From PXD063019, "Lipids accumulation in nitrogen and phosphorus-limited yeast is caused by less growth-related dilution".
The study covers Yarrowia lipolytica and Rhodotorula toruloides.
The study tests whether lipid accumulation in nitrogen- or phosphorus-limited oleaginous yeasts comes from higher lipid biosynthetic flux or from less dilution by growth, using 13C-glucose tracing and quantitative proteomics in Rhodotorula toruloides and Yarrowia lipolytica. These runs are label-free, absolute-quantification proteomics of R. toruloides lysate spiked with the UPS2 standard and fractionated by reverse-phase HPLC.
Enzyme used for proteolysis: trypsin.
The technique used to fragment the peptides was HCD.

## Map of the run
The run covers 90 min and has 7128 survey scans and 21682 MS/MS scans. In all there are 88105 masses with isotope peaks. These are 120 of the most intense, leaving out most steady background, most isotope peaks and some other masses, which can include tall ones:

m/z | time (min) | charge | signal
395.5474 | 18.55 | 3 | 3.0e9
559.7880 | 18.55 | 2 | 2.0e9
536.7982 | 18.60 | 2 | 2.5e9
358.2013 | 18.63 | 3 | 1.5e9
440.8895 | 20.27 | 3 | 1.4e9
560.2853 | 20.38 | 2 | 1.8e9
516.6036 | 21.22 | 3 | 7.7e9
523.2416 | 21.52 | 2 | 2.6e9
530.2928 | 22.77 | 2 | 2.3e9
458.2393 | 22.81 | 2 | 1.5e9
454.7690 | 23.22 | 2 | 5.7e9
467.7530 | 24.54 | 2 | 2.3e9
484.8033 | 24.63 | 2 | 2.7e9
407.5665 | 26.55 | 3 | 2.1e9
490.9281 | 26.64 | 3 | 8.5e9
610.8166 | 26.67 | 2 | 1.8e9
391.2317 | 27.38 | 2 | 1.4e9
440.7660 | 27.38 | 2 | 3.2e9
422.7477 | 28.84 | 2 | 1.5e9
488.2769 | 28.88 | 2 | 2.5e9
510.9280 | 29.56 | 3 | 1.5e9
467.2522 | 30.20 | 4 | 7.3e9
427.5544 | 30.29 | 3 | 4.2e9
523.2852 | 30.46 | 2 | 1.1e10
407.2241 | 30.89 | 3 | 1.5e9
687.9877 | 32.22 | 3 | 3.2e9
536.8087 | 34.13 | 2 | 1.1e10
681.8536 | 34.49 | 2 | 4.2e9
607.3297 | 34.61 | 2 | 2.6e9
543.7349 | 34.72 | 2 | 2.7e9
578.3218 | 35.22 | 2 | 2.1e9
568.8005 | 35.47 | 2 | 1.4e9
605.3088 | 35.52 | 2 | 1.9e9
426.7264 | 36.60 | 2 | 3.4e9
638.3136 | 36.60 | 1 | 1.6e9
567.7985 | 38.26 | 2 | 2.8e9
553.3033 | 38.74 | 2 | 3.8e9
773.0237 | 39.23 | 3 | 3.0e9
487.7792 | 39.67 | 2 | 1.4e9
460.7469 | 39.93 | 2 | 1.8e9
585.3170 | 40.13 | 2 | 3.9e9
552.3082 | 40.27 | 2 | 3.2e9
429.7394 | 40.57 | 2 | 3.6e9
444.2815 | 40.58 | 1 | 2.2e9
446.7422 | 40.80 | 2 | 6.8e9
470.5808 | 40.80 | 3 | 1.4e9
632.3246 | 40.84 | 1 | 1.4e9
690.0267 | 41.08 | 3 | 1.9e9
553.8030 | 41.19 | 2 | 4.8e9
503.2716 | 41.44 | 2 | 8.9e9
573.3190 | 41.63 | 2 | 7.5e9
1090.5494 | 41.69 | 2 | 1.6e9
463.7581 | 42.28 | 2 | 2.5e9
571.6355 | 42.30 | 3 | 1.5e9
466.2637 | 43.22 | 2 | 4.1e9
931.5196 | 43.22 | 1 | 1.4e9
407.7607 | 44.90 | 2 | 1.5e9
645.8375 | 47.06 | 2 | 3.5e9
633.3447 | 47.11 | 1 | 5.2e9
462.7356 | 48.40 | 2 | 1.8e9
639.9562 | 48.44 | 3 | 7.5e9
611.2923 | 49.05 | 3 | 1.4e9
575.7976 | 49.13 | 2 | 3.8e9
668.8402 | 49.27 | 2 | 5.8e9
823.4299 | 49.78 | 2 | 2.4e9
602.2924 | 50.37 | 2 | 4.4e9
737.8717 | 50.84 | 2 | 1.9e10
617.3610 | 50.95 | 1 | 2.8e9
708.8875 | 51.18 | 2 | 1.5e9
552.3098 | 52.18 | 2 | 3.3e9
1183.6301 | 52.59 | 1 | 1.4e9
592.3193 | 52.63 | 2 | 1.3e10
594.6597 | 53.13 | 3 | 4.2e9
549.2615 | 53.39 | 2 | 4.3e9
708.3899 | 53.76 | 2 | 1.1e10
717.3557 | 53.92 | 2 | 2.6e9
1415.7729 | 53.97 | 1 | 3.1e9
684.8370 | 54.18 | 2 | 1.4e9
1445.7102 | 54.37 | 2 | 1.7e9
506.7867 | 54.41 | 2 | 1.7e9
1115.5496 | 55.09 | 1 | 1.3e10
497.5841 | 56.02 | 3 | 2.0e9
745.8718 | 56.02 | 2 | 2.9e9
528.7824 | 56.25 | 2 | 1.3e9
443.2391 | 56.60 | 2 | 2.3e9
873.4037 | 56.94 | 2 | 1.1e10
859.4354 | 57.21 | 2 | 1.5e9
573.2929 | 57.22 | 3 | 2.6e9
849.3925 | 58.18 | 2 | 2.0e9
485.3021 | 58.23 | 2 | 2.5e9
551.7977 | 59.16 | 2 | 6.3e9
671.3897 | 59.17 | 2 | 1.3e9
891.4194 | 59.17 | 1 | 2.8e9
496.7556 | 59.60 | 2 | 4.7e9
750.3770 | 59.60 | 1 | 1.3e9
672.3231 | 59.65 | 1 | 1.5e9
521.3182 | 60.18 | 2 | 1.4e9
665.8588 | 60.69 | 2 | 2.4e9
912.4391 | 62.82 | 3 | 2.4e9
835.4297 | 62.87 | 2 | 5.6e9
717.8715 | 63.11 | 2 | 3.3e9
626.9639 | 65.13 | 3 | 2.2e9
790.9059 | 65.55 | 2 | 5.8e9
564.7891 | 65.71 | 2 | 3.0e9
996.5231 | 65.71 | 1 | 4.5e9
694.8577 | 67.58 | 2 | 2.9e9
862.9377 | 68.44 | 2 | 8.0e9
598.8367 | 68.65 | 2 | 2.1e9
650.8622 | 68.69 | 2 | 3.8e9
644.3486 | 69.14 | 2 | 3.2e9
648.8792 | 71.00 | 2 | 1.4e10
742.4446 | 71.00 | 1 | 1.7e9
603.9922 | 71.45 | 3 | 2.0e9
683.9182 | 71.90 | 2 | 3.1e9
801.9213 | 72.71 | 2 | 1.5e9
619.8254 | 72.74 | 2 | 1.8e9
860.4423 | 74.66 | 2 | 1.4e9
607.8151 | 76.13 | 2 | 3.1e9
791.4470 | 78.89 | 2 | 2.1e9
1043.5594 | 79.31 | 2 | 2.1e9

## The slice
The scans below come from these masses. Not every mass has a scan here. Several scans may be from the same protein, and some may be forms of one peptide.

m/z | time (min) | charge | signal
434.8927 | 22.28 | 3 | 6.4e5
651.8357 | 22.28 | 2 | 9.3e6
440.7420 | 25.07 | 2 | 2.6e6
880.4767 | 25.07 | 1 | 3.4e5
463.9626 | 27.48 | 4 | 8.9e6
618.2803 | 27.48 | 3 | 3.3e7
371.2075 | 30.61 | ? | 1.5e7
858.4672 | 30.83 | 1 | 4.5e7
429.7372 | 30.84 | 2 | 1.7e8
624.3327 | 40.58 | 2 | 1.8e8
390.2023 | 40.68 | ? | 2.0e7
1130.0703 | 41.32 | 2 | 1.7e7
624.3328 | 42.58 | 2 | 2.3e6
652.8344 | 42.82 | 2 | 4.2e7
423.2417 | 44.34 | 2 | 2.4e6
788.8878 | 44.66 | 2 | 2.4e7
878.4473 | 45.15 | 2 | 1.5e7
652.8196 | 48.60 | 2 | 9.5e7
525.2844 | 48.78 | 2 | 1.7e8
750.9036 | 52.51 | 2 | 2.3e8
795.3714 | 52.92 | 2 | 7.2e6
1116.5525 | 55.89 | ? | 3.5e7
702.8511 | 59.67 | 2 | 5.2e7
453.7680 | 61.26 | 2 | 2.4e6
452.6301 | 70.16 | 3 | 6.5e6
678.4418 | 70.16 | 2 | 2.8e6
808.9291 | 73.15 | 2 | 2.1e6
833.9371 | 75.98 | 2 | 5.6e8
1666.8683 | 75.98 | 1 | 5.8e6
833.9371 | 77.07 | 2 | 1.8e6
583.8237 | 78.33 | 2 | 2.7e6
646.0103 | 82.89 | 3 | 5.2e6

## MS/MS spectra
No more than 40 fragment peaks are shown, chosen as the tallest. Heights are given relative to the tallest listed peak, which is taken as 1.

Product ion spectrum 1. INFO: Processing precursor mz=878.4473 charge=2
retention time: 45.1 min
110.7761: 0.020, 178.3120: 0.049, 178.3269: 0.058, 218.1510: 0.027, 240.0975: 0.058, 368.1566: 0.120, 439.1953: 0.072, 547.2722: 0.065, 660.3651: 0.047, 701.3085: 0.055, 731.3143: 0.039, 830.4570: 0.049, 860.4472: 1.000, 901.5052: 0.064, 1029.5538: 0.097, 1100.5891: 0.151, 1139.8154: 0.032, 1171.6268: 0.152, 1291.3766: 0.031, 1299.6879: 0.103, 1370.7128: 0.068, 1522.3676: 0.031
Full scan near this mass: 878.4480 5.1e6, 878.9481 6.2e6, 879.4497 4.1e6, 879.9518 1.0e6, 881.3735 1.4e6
Match: EQQAQAAQAAVLAEEAK
Confidence: very strong
From: Proteophosphoglycan ppg4 (FGENESH: predicted gene_12.115, A0A0K3CKA1)
Annotated peaks: y2 218.1510, b2-H2O 240.0975, b3-H2O 368.1566, b4-H2O 439.1953, y5 547.2722, y6 660.3651, y8 830.4570, y9 901.5052, y10 1029.5538, y11 1100.5891, y12 1171.6268, y13 1299.6879, y14 1370.7128

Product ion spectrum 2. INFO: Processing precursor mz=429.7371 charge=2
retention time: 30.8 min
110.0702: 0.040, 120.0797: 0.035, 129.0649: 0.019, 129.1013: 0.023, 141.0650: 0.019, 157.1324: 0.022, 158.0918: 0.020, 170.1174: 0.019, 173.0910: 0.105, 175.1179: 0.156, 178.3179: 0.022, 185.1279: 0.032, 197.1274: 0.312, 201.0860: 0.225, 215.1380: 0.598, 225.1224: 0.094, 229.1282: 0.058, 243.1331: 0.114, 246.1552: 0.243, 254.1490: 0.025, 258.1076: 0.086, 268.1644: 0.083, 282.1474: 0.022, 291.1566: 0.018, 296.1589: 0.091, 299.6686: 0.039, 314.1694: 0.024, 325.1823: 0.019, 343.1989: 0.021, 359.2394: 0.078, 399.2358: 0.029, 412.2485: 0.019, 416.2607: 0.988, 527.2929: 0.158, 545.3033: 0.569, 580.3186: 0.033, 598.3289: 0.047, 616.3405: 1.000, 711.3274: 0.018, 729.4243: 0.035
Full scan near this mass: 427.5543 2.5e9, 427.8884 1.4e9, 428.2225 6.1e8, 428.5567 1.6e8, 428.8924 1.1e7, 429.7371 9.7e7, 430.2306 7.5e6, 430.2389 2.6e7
Match: ELAEGIAR
Confidence: very strong
From: Elongation factor Ts, mitochondrial (FGENESH: predicted gene_17.84, A0A0K3CS77)
Annotated peaks: internal-LA-CO 157.1324, y1-NH3 158.0918, internal-AE-CO 173.0910, y1 175.1179, internal-LA 185.1279, internal-AE 201.0860, a2 215.1380, b2-H2O 225.1224, y2-NH3 229.1282, b2 243.1331, y2 246.1552, internal-AEG 258.1076, b3-H2O 296.1589, y6-H2O^2 299.6686, b3 314.1694, y3 359.2394, y4-NH3 399.2358, y4 416.2607, y5-H2O 527.2929, y5 545.3033, y6-H2O 598.3289, y6 616.3405, y7 729.4243

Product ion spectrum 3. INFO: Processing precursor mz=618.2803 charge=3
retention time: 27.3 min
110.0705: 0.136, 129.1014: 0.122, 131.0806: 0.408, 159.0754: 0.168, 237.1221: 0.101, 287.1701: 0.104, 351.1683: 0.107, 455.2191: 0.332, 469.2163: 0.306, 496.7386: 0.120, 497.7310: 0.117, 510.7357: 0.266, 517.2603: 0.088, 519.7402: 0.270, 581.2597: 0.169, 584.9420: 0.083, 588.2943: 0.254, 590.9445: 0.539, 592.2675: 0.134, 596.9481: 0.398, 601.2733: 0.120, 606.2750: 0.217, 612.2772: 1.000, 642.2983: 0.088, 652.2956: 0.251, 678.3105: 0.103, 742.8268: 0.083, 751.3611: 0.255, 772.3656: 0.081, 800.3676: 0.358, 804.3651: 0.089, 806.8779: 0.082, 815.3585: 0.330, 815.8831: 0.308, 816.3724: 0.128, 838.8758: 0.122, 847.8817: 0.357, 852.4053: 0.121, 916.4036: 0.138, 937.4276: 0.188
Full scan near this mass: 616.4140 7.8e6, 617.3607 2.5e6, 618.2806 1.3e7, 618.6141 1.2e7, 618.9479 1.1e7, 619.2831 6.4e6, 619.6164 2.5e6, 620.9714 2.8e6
Match: SASWRPDHTYATEM(ox)GK
Confidence: very strong
From: BY PROTMAP: gi|749841510|gb|KIJ16536.1| L-arabinose isomerase [Paxillus involutus ATCC 200175] (FGENESH: predicted gene_2.76, A0A0K3CCZ6)
Annotated peaks: imm. H 110.0705, y1-H2O 129.1014, a2 131.0806, b2 159.0754, y3-CH4SO 287.1701, y3 351.1683, b8^2 469.2163, b9-H2O^2 510.7357, y5-CH4SO 517.2603, b9^2 519.7402, y5 581.2597, y6-CH4SO 588.2943, b10-H2O^2 592.2675, prec-CH4SO^3 596.9481, b10^2 601.2733, prec-H2O^3 612.2772, y6 652.2956, b12-H2O^2 678.3105, b13-H2O^2 742.8268, y7-CH4SO 751.3611, y13-CH4SO^2 772.3656, b7 800.3676, y13^2 804.3651, y7 815.3585, y14-CH4SO^2 815.8831, y14-H2O^2 838.8758, y14^2 847.8817, y8-CH4SO 852.4053, y8 916.4036, b8 937.4276

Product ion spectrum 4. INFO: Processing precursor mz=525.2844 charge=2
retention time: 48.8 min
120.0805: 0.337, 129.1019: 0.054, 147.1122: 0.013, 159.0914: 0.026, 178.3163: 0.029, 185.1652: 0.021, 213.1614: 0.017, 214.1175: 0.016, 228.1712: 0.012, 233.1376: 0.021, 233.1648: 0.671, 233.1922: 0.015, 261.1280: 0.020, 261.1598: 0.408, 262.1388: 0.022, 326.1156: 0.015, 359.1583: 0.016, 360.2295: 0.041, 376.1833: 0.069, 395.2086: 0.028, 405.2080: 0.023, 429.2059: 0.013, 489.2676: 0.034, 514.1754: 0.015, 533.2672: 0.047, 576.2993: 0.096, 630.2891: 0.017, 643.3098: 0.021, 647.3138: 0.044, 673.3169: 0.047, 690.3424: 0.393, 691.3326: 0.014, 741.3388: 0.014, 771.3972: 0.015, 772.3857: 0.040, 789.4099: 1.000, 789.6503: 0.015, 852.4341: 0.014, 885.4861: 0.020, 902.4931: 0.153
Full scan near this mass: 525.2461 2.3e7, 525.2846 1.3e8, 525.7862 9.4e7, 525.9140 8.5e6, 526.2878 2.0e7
Match: FLVNSLNDK
Confidence: very strong
From: RHTO0S25e01750g1_1 (RHTO0S_25e01750g, A0A061BMX3)
Annotated peaks: imm. F 120.0805, y1-H2O 129.1019, y1 147.1122, internal-LV-CO 185.1652, internal-LV 213.1614, internal-VN 214.1175, a2 233.1648, b2 261.1598, y2 262.1388, y3-NH3 359.1583, b3 360.2295, y3 376.1833, y7^2 395.2086, internal-NSLN 429.2059, y4 489.2676, y5 576.2993, y6-NH3 673.3169, y6 690.3424, b7-NH3 771.3972, y7-NH3 772.3857, y7 789.4099, y8 902.4931
Likely interfering peptide: KVPC(nem)MGWNGATER, 3+, precursor 525.25. Ions: b2 228.1712, y3 405.2080, y5 533.2672, y6 647.3138, b6 741.3388

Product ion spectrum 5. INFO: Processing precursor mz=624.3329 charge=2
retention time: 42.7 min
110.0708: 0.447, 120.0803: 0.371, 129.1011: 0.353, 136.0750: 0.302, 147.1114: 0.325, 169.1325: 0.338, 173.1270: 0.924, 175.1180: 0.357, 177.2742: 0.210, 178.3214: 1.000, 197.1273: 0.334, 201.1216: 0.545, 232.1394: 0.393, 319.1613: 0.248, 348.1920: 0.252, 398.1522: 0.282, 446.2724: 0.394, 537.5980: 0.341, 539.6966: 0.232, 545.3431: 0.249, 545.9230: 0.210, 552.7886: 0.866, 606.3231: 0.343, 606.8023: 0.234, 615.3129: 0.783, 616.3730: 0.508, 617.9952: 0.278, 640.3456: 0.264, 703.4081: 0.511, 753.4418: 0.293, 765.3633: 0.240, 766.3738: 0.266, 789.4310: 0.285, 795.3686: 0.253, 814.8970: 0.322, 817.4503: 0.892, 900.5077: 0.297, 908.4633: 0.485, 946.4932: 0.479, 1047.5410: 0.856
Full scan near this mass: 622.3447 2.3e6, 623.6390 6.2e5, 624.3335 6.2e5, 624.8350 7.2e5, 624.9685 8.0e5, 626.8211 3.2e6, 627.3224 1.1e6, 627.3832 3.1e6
Match: SLTENSAVTIGR
Confidence: very strong
From: RHTO0S25e01750g1_1 (RHTO0S_25e01750g, A0A061BMX3)
Annotated peaks: a2 173.1270, y1 175.1180, b2 201.1216, y2 232.1394, y4 446.2724, y5 545.3431, y6 616.3730, y7 703.4081, y8 817.4503, y9 946.4932, y10 1047.5410

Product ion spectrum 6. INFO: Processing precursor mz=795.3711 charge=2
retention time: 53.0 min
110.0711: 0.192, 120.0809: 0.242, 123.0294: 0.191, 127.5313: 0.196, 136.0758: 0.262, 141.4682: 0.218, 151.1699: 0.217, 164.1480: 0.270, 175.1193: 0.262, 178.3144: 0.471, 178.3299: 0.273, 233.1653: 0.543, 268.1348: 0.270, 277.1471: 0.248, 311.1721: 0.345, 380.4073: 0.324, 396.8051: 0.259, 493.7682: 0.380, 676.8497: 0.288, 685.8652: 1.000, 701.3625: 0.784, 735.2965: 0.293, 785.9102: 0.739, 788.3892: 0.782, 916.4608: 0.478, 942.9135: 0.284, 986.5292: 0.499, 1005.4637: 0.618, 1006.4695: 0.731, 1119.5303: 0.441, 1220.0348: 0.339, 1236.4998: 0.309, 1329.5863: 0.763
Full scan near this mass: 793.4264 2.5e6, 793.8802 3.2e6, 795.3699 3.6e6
Match: LFGC(nem)QQSPGSEGVR
Confidence: strong
From: RHTO0S01e07294g1_1 (FGENESH: predicted gene_10.40, A0A061AF79)
Annotated peaks: imm. F 120.0809, y1 175.1193, a2 233.1653, y7 701.3625, y8 788.3892, y9 916.4608, y12 1329.5863

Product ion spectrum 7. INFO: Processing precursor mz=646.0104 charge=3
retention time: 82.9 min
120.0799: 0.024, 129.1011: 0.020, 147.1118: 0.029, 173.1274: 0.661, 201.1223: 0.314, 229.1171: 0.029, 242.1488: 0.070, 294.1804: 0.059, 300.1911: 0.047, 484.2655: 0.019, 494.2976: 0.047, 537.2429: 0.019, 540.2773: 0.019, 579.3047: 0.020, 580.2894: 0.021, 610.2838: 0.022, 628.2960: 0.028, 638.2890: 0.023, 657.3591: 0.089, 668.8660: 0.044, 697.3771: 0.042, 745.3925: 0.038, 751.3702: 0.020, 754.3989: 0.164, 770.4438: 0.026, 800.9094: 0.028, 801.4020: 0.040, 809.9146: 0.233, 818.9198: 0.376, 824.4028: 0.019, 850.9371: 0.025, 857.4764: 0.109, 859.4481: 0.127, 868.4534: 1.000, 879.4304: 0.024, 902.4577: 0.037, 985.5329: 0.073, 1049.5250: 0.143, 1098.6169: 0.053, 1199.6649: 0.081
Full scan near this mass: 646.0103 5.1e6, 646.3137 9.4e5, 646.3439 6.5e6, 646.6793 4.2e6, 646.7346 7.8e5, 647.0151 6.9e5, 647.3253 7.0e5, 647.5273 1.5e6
Match: SLVENGHTLQSLYSLFK
Confidence: very strong
From: Uncharacterized protein (AAT19DRAFT_11323, A0A2S9ZXV3)
Annotated peaks: imm. F 120.0799, y1-H2O 129.1011, y1 147.1118, a2 173.1274, b2 201.1223, internal-VE 229.1171, internal-LQ 242.1488, y2 294.1804, b3 300.1911, y8-H2O^2 484.2655, y4 494.2976, b10^2 540.2773, y15^3 579.3047, y5 657.3591, y11^2 668.8660, y12^2 697.3771, y13-H2O^2 745.3925, y13^2 754.3989, y6 770.4438, y14-H2O^2 809.9146, y14^2 818.9198, y7 857.4764, y15-H2O^2 859.4481, y15^2 868.4534, y8 985.5329, y9 1098.6169, y10 1199.6649

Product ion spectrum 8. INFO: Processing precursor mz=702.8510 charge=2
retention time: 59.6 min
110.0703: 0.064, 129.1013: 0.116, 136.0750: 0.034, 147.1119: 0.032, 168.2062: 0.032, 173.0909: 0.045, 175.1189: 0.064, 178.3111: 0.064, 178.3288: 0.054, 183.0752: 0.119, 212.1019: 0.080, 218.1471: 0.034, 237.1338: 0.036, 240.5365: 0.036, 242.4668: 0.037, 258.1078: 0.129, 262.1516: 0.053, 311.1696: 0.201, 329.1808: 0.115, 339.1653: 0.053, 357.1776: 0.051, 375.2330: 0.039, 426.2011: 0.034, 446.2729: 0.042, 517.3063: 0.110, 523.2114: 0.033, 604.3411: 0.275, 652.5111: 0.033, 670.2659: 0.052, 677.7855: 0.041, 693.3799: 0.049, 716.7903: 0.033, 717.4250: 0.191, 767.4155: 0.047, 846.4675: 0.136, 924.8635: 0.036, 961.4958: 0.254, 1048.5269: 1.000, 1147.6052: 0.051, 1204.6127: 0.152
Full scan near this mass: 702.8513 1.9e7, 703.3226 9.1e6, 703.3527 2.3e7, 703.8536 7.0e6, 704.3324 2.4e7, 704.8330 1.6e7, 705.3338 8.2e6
Match: EAGVSDELSAALSR
Confidence: very strong
From: acylaminoacyl-peptidase (FGENESH: predicted gene_14.224, A0A0K3CPB2)
Annotated peaks: a2 173.0909, y1 175.1189, b2-H2O 183.0752, b3 258.1078, y2 262.1516, a4 329.1808, b4-H2O 339.1653, b4 357.1776, y3 375.2330, b5-H2O 426.2011, y4 446.2729, y5 517.3063, y6 604.3411, b7-H2O 670.2659, y7 717.4250, y8 846.4675, y9 961.4958, y10 1048.5269, y11 1147.6052, y12 1204.6127

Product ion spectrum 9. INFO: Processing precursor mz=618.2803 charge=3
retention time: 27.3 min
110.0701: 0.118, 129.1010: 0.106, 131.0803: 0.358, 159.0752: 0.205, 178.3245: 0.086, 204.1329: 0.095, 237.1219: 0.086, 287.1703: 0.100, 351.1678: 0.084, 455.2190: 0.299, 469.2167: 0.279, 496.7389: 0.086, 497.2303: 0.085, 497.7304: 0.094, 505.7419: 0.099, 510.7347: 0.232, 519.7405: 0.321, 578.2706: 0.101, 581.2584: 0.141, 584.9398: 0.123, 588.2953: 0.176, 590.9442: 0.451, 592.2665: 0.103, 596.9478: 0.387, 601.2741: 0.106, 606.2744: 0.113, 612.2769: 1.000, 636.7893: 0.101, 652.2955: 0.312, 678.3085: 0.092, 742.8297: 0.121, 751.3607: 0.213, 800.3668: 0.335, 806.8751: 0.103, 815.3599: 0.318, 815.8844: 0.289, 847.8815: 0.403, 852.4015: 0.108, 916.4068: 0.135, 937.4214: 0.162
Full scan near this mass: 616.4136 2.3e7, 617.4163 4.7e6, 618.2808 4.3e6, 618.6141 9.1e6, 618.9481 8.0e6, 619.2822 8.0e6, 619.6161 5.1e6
Same precursor as scan 3 and at about the same time. Shared peaks include that scan's b9^2, b10^2, y3, y5, y6, y7, y8 and y14^2.
Match: SASWRPDHTYATEM(ox)GK
Confidence: very strong
From: BY PROTMAP: gi|749841510|gb|KIJ16536.1| L-arabinose isomerase [Paxillus involutus ATCC 200175] (FGENESH: predicted gene_2.76, A0A0K3CCZ6)
Annotated peaks: imm. H 110.0701, y1-H2O 129.1010, a2 131.0803, b2 159.0752, y2 204.1329, y3-CH4SO 287.1703, y3 351.1678, b8^2 469.2167, b9-H2O^2 510.7347, b9^2 519.7405, y5 581.2584, y6-CH4SO 588.2953, b10-H2O^2 592.2665, prec-CH4SO^3 596.9478, b10^2 601.2741, prec-H2O^3 612.2769, b11^2 636.7893, y6 652.2955, b12-H2O^2 678.3085, b13-H2O^2 742.8297, y7-CH4SO 751.3607, b7 800.3668, y7 815.3599, y14-CH4SO^2 815.8844, y14^2 847.8815, y8 916.4068, b8 937.4214

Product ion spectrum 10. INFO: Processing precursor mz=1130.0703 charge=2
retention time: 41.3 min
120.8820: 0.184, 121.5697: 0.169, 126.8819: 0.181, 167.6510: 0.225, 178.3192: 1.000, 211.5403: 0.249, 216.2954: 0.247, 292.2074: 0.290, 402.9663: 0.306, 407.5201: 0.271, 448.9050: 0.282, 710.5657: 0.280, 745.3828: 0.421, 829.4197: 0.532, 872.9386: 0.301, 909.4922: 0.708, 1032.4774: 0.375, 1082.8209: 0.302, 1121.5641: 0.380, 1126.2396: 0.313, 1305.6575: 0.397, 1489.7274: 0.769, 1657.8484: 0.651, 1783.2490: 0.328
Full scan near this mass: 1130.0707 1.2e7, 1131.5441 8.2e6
Match: LATAASSPAPSPSPDPAQAAAQPR
Confidence: strong
From: Large ribosomal subunit protein uL3m (FGENESH: predicted gene_7.26, A0A0K3CGX9)
Annotated peaks: y15^2 745.3828, y17^2 829.4197, y18^2 872.9386, y9 909.4922, y11 1121.5641, y13 1305.6575, y15 1489.7274, y17 1657.8484

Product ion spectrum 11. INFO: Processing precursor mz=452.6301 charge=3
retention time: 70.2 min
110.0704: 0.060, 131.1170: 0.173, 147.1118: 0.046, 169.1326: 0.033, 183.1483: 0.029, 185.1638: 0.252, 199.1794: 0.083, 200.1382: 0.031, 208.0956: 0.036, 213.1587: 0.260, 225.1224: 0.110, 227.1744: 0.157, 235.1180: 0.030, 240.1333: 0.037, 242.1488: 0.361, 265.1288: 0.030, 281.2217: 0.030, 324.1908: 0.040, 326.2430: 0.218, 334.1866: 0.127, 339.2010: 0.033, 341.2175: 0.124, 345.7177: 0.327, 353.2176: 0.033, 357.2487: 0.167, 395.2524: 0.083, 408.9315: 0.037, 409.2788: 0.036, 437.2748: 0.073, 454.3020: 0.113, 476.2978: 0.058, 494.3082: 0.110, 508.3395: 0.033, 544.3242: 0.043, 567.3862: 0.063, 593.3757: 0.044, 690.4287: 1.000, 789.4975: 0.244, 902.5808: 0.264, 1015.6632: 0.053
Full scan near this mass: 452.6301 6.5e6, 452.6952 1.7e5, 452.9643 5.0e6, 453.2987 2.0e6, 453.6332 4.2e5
Match: LQVLLVPVHPIK
Confidence: very strong
From: Transport protein particle complex subunit (FGENESH: predicted gene_3.504, A0A0K3CC45)
Annotated peaks: imm. H 110.0704, y1 147.1118, internal-VL-CO 185.1638, internal-LL-CO 199.1794, internal-VL 213.1587, b2-NH3 225.1224, internal-LL 227.1744, internal-HP 235.1180, b2 242.1488, b3-NH3 324.1908, internal-VLL 326.2430, internal-PVH 334.1866, b3 341.2175, y6^2 345.7177, y3 357.2487, y7^2 395.2524, internal-LVPV 409.2788, b4-NH3 437.2748, b4 454.3020, y4-H2O 476.2978, y4 494.3082, y9^2 508.3395, internal-PVHPI 544.3242, b5 567.3862, y5 593.3757, y6 690.4287, y7 789.4975, y8 902.5808, y9 1015.6632

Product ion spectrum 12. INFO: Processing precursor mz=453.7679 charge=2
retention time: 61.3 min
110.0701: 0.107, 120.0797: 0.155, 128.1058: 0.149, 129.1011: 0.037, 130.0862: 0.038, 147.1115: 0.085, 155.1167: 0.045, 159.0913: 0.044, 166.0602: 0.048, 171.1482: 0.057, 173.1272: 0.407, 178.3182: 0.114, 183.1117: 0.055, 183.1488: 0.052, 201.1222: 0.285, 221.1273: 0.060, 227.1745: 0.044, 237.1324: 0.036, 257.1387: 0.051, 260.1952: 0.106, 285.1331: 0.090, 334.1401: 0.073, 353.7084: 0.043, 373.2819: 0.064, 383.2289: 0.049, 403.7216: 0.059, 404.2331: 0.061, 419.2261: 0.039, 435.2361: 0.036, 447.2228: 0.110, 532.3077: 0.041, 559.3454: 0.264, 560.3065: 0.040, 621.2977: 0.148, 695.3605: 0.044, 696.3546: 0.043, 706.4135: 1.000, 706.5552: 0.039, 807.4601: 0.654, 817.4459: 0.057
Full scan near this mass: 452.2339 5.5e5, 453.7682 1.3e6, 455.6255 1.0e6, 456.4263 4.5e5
Match: VTFGELIK
Confidence: strong
From: Vacuolar fusion protein MON1 (FGENESH: predicted gene_13.213, A0A0K3CP93)
Annotated peaks: imm. F 120.0797, y1-H2O 129.1011, y1-NH3 130.0862, y1 147.1115, a2 173.1272, b2-H2O 183.1117, b2 201.1222, internal-LI 227.1745, y2 260.1952, internal-FGE 334.1401, y6^2 353.7084, y3 373.2819, y7^2 404.2331, internal-FGEL 447.2228, y5 559.3454, y6 706.4135, y7 807.4601

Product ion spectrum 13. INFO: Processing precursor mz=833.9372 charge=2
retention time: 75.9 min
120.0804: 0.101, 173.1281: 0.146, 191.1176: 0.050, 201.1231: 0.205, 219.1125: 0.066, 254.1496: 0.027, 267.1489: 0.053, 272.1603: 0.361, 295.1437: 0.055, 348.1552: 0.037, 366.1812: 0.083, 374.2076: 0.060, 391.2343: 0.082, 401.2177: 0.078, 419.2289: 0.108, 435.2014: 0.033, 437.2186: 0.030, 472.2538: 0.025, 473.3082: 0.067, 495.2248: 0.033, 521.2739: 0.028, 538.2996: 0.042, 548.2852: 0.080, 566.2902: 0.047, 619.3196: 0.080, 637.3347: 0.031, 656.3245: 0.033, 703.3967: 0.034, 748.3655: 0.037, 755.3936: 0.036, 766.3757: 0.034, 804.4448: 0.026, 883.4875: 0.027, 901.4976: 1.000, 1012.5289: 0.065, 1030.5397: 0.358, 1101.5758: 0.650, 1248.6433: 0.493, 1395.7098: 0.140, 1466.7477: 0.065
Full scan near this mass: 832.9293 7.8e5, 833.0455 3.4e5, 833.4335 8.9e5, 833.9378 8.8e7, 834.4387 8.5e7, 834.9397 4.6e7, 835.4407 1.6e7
Match: SLAFFAEPTTEGGLVK
Confidence: very strong
From: Elongation factor Ts, mitochondrial (FGENESH: predicted gene_17.84, A0A0K3CS77)
Annotated peaks: imm. F 120.0804, a2 173.1281, internal-AF-CO 191.1176, b2 201.1231, internal-AF 219.1125, b3-H2O 254.1496, internal-FF-CO 267.1489, b3 272.1603, internal-FF 295.1437, internal-FAE 348.1552, internal-AFF 366.1812, a4 391.2343, b4-H2O 401.2177, b4 419.2289, internal-AFFA 437.2186, y5 473.3082, internal-FFAE 495.2248, b5-H2O 548.2852, b6-H2O 619.3196, b6 637.3347, y7 703.3967, b7-H2O 748.3655, b7 766.3757, y8 804.4448, y9-H2O 883.4875, y9 901.4976, y10-H2O 1012.5289, y10 1030.5397, y11 1101.5758, y12 1248.6433, y13 1395.7098, y14 1466.7477

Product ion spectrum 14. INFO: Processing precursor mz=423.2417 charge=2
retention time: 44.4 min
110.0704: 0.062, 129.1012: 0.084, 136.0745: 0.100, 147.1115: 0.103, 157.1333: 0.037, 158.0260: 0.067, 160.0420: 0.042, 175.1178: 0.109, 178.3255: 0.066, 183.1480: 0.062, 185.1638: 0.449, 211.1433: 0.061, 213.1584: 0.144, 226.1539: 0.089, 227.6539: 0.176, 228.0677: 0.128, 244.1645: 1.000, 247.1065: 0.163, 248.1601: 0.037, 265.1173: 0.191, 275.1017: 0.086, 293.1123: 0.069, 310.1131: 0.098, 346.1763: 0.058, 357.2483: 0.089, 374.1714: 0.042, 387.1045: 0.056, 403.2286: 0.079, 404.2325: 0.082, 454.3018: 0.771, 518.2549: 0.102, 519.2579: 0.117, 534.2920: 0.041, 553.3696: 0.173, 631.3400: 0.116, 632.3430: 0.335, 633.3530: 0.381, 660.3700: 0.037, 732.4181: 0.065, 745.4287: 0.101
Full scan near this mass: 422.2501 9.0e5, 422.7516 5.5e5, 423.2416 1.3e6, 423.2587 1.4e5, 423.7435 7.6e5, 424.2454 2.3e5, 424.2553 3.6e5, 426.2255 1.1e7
Match: EYVPLPK
Confidence: very strong
From: RuvB-like helicase (FGENESH: predicted gene_1.26, A0A0K3C6S2)
Annotated peaks: y1-H2O 129.1012, imm. Y 136.0745, y1 147.1115, internal-PL-CO 183.1480, internal-PL 211.1433, y2-H2O 226.1539, y4^2 227.6539, y2 244.1645, a2 265.1173, b2-H2O 275.1017, b2 293.1123, y3 357.2483, b3-H2O 374.1714, y4 454.3018, y5 553.3696

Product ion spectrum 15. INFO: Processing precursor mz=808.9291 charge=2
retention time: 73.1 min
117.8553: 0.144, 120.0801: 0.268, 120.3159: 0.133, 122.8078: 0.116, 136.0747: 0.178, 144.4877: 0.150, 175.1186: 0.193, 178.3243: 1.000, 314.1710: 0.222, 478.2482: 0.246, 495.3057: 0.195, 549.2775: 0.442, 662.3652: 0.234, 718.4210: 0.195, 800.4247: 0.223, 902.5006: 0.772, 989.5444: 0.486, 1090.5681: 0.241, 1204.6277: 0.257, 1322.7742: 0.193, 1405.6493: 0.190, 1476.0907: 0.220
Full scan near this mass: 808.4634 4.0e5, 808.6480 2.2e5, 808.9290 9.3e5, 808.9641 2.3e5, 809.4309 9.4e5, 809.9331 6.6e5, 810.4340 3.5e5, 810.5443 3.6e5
Match: IGLENTSPSPIDFVK
Confidence: strong
From: Transport protein particle complex subunit (FGENESH: predicted gene_3.504, A0A0K3CC45)
Annotated peaks: imm. F 120.0801, y6 718.4210, prec-NH3^2 800.4247, y8 902.5006, y9 989.5444, y10 1090.5681, y11 1204.6277

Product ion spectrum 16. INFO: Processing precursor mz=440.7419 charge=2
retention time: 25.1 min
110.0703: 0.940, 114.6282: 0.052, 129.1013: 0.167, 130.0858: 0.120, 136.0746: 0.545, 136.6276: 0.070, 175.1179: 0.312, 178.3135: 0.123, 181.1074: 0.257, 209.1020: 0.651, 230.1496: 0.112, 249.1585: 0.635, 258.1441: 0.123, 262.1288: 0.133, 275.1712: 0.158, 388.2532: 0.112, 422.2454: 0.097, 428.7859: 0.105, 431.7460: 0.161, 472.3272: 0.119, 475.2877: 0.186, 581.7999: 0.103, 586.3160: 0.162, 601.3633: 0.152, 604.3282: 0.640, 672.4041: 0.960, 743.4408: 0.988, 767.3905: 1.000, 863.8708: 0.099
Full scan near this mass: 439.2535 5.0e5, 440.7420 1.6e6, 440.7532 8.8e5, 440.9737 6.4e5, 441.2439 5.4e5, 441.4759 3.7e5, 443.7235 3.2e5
Match: IYESIQK
Confidence: strong
From: RuvB-like helicase (FGENESH: predicted gene_1.26, A0A0K3C6S2)
Annotated peaks: y1-H2O 129.1013, y1-NH3 130.0858, imm. Y 136.0746, a2 249.1585, y2-NH3 258.1441, y2 275.1712, y3 388.2532, y4 475.2877, y5-H2O 586.3160, y5 604.3282, y6 767.3905

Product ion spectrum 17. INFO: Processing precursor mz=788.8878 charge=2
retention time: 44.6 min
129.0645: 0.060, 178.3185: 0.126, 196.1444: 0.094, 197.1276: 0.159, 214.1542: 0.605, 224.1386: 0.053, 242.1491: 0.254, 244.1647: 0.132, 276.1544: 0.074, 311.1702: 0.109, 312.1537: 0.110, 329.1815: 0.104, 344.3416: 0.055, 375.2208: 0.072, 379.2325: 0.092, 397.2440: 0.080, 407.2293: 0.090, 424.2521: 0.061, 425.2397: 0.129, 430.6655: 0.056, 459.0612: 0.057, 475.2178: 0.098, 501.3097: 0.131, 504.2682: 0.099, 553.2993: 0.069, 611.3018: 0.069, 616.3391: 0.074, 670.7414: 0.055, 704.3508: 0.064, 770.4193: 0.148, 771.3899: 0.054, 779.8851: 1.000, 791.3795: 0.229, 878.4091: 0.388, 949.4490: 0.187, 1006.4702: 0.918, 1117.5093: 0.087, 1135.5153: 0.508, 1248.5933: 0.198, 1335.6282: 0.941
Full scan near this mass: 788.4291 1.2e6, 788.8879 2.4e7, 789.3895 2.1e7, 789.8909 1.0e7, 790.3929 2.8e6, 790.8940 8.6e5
Match: QISLEGASSAEEVEK
Confidence: very strong
From: RHTO0S01e07294g1_1 (FGENESH: predicted gene_10.40, A0A061AF79)
Annotated peaks: internal-GA 129.0645, a2 214.1542, b2-H2O 224.1386, b2 242.1491, y2 276.1544, b3-H2O 311.1702, b3-NH3 312.1537, b3 329.1815, y3 375.2208, b4-H2O 424.2521, b4-NH3 425.2397, y4 504.2682, b5-H2O 553.2993, b6-NH3 611.3018, y6 704.3508, prec-H2O^2 779.8851, y7 791.3795, y8 878.4091, y9 949.4490, y10 1006.4702, y11-H2O 1117.5093, y11 1135.5153, y12 1248.5933, y13 1335.6282

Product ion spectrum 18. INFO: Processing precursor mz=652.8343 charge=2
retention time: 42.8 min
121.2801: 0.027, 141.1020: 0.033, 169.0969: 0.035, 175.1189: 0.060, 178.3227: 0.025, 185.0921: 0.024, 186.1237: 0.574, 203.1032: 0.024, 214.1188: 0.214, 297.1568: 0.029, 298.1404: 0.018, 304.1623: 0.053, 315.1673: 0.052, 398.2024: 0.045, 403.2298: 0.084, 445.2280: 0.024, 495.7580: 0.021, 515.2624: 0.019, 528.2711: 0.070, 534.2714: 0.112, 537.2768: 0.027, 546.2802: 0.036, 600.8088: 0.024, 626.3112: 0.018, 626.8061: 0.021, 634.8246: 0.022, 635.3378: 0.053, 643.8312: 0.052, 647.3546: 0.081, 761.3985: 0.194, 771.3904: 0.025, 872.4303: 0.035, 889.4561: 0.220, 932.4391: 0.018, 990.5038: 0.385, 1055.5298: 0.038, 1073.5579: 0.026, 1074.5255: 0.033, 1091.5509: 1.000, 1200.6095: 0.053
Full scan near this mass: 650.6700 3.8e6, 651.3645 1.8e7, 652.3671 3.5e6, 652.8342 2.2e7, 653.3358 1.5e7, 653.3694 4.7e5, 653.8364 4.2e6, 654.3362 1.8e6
Match: NVTTQNLMVER
Confidence: very strong
From: Large ribosomal subunit protein uL3m (FGENESH: predicted gene_7.26, A0A0K3CGX9)
Annotated peaks: y1 175.1189, internal-TT-H2O 185.0921, a2 186.1237, internal-TT 203.1032, b2 214.1188, b3-H2O 297.1568, b3-NH3 298.1404, y2 304.1623, b3 315.1673, b4-H2O 398.2024, y3 403.2298, y7^2 445.2280, y8^2 495.7580, y4 534.2714, y9-H2O^2 537.2768, y9^2 546.2802, prec-H2O^2 643.8312, y5 647.3546, y6 761.3985, y7-NH3 872.4303, y7 889.4561, y8 990.5038, y9-NH3 1074.5255, y9 1091.5509

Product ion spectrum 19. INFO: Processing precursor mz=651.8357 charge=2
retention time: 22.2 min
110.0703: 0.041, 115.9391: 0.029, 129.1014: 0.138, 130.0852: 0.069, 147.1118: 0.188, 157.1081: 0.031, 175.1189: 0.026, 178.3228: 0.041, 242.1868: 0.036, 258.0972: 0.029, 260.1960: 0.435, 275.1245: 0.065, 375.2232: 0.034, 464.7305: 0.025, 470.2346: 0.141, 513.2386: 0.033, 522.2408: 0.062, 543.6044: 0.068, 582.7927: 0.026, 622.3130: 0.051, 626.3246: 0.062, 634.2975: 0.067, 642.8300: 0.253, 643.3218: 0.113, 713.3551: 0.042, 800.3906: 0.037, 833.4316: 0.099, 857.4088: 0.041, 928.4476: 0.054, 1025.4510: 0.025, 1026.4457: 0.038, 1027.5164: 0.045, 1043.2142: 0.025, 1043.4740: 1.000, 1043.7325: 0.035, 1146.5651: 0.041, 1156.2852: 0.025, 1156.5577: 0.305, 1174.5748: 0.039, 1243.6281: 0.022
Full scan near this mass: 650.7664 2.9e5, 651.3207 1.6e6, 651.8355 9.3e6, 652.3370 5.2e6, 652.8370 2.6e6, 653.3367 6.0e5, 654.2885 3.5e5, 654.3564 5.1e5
Match: RPTDGVSSGADLK
Confidence: very strong
From: Ribonuclease P/MRP protein subunit (FGENESH: predicted gene_15.145, A0A0K3CPU3)
Annotated peaks: y1-H2O 129.1014, y1-NH3 130.0852, y1 147.1118, y2-H2O 242.1868, y2 260.1960, y3 375.2232, b10^2 464.7305, b4 470.2346, b11-H2O^2 513.2386, b11^2 522.2408, b6 626.3246, prec-H2O^2 642.8300, prec-NH3^2 643.3218, b7 713.3551, b8 800.3906, y9 833.4316, b9 857.4088, b10 928.4476, b11-NH3 1026.4457, b11 1043.4740, y12 1146.5651, b12 1156.5577

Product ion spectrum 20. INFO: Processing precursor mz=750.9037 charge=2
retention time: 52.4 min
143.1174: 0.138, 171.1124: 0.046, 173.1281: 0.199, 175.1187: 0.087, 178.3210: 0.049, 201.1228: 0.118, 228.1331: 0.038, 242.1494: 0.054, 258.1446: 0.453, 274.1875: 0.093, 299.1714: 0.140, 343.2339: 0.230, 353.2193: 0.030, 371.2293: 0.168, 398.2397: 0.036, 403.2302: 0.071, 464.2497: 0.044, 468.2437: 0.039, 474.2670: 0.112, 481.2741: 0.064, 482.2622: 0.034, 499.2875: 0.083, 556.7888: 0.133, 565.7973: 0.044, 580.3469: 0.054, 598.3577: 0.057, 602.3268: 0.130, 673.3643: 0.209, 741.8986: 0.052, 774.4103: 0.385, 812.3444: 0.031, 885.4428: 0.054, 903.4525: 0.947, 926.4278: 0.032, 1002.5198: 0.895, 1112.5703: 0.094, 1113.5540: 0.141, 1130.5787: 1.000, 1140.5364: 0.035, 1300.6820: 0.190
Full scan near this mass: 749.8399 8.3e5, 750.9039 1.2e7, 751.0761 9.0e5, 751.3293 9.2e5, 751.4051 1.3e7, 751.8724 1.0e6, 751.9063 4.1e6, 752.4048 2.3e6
Match: SLGIQVETAQAEVR
Confidence: very strong
From: Kinetochore protein SPC25 (RHTO0S_10e03708g, A0A061B644)
Annotated peaks: internal-LG-CO 143.1174, internal-LG 171.1124, a2 173.1281, y1 175.1187, b2 201.1228, internal-QV 228.1331, internal-IQ 242.1494, b3 258.1446, y2 274.1875, internal-GIQ 299.1714, a4 343.2339, b4-H2O 353.2193, b4 371.2293, internal-GIQV 398.2397, y3 403.2302, y4 474.2670, b5-H2O 481.2741, b5-NH3 482.2622, b5 499.2875, y10-H2O^2 556.7888, y10^2 565.7973, b6-H2O 580.3469, b6 598.3577, y5 602.3268, y6 673.3643, prec-H2O^2 741.8986, y7 774.4103, y8-H2O 885.4428, y8 903.4525, y9 1002.5198, y10-H2O 1112.5703, y10-NH3 1113.5540, y10 1130.5787, y12 1300.6820

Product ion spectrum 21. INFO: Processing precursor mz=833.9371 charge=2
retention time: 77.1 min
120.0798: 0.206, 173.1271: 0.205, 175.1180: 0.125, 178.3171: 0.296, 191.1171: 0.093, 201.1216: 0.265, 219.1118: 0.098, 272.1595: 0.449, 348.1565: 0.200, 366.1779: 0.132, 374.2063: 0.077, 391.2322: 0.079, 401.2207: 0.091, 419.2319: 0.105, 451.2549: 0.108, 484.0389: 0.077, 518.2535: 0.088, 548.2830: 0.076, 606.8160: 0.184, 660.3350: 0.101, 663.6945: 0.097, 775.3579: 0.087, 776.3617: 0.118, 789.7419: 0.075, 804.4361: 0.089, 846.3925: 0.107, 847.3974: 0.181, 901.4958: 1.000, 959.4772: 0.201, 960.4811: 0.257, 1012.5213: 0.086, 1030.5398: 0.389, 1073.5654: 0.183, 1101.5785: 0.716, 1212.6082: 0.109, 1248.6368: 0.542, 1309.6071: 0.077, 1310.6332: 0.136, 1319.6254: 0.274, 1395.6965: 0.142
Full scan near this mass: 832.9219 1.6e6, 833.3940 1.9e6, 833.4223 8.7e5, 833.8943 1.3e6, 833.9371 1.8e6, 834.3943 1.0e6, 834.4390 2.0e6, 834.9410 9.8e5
The same precursor as scan 13. The peaks in common include scan 13's b3, b4, y8, y9, y10, y11, y12 and y13.
Match: SLAFFAEPTTEGGLVK
Confidence: strong
From: Elongation factor Ts, mitochondrial (FGENESH: predicted gene_17.84, A0A0K3CS77)
Annotated peaks: imm. F 120.0798, a2 173.1271, internal-AF-CO 191.1171, b2 201.1216, internal-AF 219.1118, b3 272.1595, internal-FAE 348.1565, internal-AFF 366.1779, a4 391.2322, b4-H2O 401.2207, b4 419.2319, y9^2 451.2549, b5-H2O 548.2830, y8 804.4361, y9 901.4958, y10-H2O 1012.5213, y10 1030.5398, y11 1101.5785, y12 1248.6368, y13 1395.6965

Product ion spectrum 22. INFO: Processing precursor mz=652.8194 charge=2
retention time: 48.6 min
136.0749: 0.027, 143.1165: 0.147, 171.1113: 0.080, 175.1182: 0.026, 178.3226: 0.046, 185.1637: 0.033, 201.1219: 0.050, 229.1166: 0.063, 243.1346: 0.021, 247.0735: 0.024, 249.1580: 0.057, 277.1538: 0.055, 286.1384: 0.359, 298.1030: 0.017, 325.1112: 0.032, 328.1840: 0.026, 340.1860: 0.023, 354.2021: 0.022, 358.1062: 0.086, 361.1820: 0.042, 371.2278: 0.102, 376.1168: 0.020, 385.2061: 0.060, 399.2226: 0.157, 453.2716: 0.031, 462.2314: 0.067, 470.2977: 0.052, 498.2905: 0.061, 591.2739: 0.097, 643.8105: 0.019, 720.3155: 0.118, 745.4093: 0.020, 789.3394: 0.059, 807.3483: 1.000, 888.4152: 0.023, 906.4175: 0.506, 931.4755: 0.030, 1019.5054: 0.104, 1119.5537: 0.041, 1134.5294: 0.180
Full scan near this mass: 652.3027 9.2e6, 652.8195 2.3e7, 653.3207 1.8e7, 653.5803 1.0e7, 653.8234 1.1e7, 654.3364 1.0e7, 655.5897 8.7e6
Match: GLDLVSEETGER
Confidence: very strong
From: Large ribosomal subunit protein uL3m (FGENESH: predicted gene_7.26, A0A0K3CGX9)
Annotated peaks: a2 143.1165, b2 171.1113, y1 175.1182, internal-LD-CO 201.1219, internal-LD 229.1166, b3 286.1384, internal-DLV 328.1840, y3 361.1820, a4 371.2278, b4 399.2226, y4 462.2314, a5 470.2977, b5 498.2905, y5 591.2739, prec-H2O^2 643.8105, y6 720.3155, y7-H2O 789.3394, y7 807.3483, y8-H2O 888.4152, y8 906.4175, y9 1019.5054, y10 1134.5294

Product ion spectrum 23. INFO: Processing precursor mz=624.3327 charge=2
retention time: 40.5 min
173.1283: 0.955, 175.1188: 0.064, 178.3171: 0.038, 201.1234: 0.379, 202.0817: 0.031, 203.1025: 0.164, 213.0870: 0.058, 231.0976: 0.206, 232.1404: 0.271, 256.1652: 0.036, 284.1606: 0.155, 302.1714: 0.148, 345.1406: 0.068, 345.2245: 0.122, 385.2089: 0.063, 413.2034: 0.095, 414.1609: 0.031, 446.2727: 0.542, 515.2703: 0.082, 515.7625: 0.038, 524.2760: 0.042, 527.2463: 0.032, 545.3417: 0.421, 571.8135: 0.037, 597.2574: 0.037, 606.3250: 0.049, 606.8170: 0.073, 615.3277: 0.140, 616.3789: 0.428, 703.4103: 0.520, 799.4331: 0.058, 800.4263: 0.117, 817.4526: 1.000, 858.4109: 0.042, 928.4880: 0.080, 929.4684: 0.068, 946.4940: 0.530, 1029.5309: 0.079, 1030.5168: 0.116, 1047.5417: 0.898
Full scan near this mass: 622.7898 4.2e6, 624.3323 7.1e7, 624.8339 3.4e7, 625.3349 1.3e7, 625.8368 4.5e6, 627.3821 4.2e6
The same precursor as scan 5, but 2 min earlier. Recurring here: scan 5's y2, y4, y5, y6, y7, y8, y9 and y10.
Match: SLTENSAVTIGR
Confidence: very strong
From: RHTO0S25e01750g1_1 (RHTO0S_25e01750g, A0A061BMX3)
Annotated peaks: a2 173.1283, y1 175.1188, b2 201.1234, internal-NS 202.0817, internal-TE-CO 203.1025, internal-TE-H2O 213.0870, internal-TE 231.0976, y2 232.1404, b3-H2O 284.1606, b3 302.1714, internal-TEN 345.1406, y3 345.2245, b4-H2O 413.2034, y4 446.2727, y10-H2O^2 515.2703, y10-NH3^2 515.7625, y10^2 524.2760, b5-H2O 527.2463, y5 545.3417, y11-H2O^2 571.8135, prec-H2O^2 615.3277, y6 616.3789, y7 703.4103, y8-NH3 800.4263, y8 817.4526, y9-H2O 928.4880, y9-NH3 929.4684, y9 946.4940, y10-H2O 1029.5309, y10-NH3 1030.5168, y10 1047.5417

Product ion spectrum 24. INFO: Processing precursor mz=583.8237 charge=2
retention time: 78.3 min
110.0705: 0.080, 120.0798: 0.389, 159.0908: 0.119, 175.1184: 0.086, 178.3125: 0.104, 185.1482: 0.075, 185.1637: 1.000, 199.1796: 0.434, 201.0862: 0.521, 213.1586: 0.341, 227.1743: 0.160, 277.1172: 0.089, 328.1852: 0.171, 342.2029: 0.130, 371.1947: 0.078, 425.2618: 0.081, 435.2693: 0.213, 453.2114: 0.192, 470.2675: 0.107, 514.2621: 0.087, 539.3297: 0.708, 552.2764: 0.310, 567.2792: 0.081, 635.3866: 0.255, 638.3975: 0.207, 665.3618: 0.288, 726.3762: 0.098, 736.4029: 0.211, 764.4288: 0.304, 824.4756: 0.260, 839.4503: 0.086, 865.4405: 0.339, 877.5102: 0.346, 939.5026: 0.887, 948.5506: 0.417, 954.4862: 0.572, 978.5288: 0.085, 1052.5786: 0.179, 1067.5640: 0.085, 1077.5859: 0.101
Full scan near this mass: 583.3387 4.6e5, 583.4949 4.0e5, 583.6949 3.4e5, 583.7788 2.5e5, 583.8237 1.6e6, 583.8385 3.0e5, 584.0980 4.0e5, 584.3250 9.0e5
Match: VIDISHVLAEA
Confidence: very strong
From: ribose-phosphate diphosphokinase (RHTO0S_20e01882g, A0A061BFP0)
Annotated peaks: imm. H 110.0705, a2 185.1637, y2-H2O 201.0862, b2 213.1586, b3 328.1852, internal-IDI 342.2029, b6 665.3618, y7 726.3762, b7 764.4288, y8 839.4503, b8 877.5102, b9 948.5506, y9 954.4862, y10 1067.5640, b10 1077.5859

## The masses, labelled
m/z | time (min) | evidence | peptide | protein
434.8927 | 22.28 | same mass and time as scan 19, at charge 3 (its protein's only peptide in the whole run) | RPTDGVSSGADLK | Ribonuclease P/MRP protein subunit (A0A0K3CPU3) (rests on one peptide)
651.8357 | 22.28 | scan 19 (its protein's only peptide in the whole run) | RPTDGVSSGADLK | Ribonuclease P/MRP protein subunit (A0A0K3CPU3) (rests on one peptide)
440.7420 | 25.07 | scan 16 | IYESIQK | RuvB-like helicase (A0A0K3C6S2)
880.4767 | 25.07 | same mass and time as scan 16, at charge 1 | IYESIQK | RuvB-like helicase (A0A0K3C6S2)
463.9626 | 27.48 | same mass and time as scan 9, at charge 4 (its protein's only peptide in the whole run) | SASWRPDHTYATEM(ox)GK | BY PROTMAP: gi|749841510|gb|KIJ16536.1| L-arabinose isomerase [Paxillus involutus ATCC 200175] (A0A0K3CCZ6) (rests on one peptide)
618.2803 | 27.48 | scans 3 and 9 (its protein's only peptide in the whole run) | SASWRPDHTYATEM(ox)GK | BY PROTMAP: gi|749841510|gb|KIJ16536.1| L-arabinose isomerase [Paxillus involutus ATCC 200175] (A0A0K3CCZ6) (rests on one peptide)
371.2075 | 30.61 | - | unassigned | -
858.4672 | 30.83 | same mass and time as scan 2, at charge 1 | ELAEGIAR | Elongation factor Ts, mitochondrial (A0A0K3CS77)
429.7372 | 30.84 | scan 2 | ELAEGIAR | Elongation factor Ts, mitochondrial (A0A0K3CS77)
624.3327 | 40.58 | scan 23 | SLTENSAVTIGR | RHTO0S25e01750g1_1 (A0A061BMX3)
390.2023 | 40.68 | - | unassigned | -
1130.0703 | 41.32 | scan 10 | LATAASSPAPSPSPDPAQAAAQPR | Large ribosomal subunit protein uL3m (A0A0K3CGX9)
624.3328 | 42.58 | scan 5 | SLTENSAVTIGR | RHTO0S25e01750g1_1 (A0A061BMX3)
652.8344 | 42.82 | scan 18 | NVTTQNLMVER | Large ribosomal subunit protein uL3m (A0A0K3CGX9)
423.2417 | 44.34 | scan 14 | EYVPLPK | RuvB-like helicase (A0A0K3C6S2)
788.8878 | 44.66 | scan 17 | QISLEGASSAEEVEK | RHTO0S01e07294g1_1 (A0A061AF79)
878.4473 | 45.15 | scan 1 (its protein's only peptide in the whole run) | EQQAQAAQAAVLAEEAK | Proteophosphoglycan ppg4 (A0A0K3CKA1) (rests on one peptide)
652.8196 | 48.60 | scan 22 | GLDLVSEETGER | Large ribosomal subunit protein uL3m (A0A0K3CGX9)
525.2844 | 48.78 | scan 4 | FLVNSLNDK | RHTO0S25e01750g1_1 (A0A061BMX3)
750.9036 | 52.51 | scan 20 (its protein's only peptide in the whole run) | SLGIQVETAQAEVR | Kinetochore protein SPC25 (A0A061B644) (rests on one peptide)
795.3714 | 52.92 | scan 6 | LFGC(nem)QQSPGSEGVR | RHTO0S01e07294g1_1 (A0A061AF79)
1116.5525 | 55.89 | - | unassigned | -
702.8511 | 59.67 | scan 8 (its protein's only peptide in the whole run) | EAGVSDELSAALSR | acylaminoacyl-peptidase (A0A0K3CPB2) (rests on one peptide)
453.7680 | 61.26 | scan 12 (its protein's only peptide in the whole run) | VTFGELIK | Vacuolar fusion protein MON1 (A0A0K3CP93) (rests on one peptide)
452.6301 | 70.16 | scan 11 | LQVLLVPVHPIK | Transport protein particle complex subunit (A0A0K3CC45)
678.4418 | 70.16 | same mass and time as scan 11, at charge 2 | LQVLLVPVHPIK | Transport protein particle complex subunit (A0A0K3CC45)
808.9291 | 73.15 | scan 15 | IGLENTSPSPIDFVK | Transport protein particle complex subunit (A0A0K3CC45)
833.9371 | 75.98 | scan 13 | SLAFFAEPTTEGGLVK | Elongation factor Ts, mitochondrial (A0A0K3CS77)
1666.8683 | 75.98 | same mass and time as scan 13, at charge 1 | SLAFFAEPTTEGGLVK | Elongation factor Ts, mitochondrial (A0A0K3CS77)
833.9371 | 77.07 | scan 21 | SLAFFAEPTTEGGLVK | Elongation factor Ts, mitochondrial (A0A0K3CS77)
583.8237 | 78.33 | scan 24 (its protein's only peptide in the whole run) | VIDISHVLAEA | ribose-phosphate diphosphokinase (A0A061BFP0) (rests on one peptide)
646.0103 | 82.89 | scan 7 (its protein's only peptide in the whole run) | SLVENGHTLQSLYSLFK | Uncharacterized protein (A0A2S9ZXV3) (rests on one peptide)

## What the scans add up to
- Scans 2, 13 and 21: 2 peptides of Elongation factor Ts, mitochondrial (FGENESH: predicted gene_17.84, A0A0K3CS77). These scans cover residues 142-165 of its 645 residues.
- Scans 4, 5 and 23: 2 peptides of RHTO0S25e01750g1_1 (RHTO0S_25e01750g, A0A061BMX3). These scans cover residues 462-470 and 797-808 of its 921 residues.
- Scans 6 and 17: 2 peptides of RHTO0S01e07294g1_1 (FGENESH: predicted gene_10.40, A0A061AF79). These scans cover residues 17-30 and 72-86 of its 92 residues.
- Scans 10, 18 and 22: 3 peptides of Large ribosomal subunit protein uL3m (FGENESH: predicted gene_7.26, A0A0K3CGX9). These scans cover residues 26-49, 230-240 and 282-293 of its 326 residues.
- Scans 11 and 15: 2 peptides of Transport protein particle complex subunit (FGENESH: predicted gene_3.504, A0A0K3CC45). These scans cover residues 10-21 and 983-997 of its 1432 residues.
- Scans 14 and 16: 2 peptides of RuvB-like helicase (FGENESH: predicted gene_1.26, A0A0K3C6S2). These scans cover residues 177-183 and 220-226 of its 467 residues.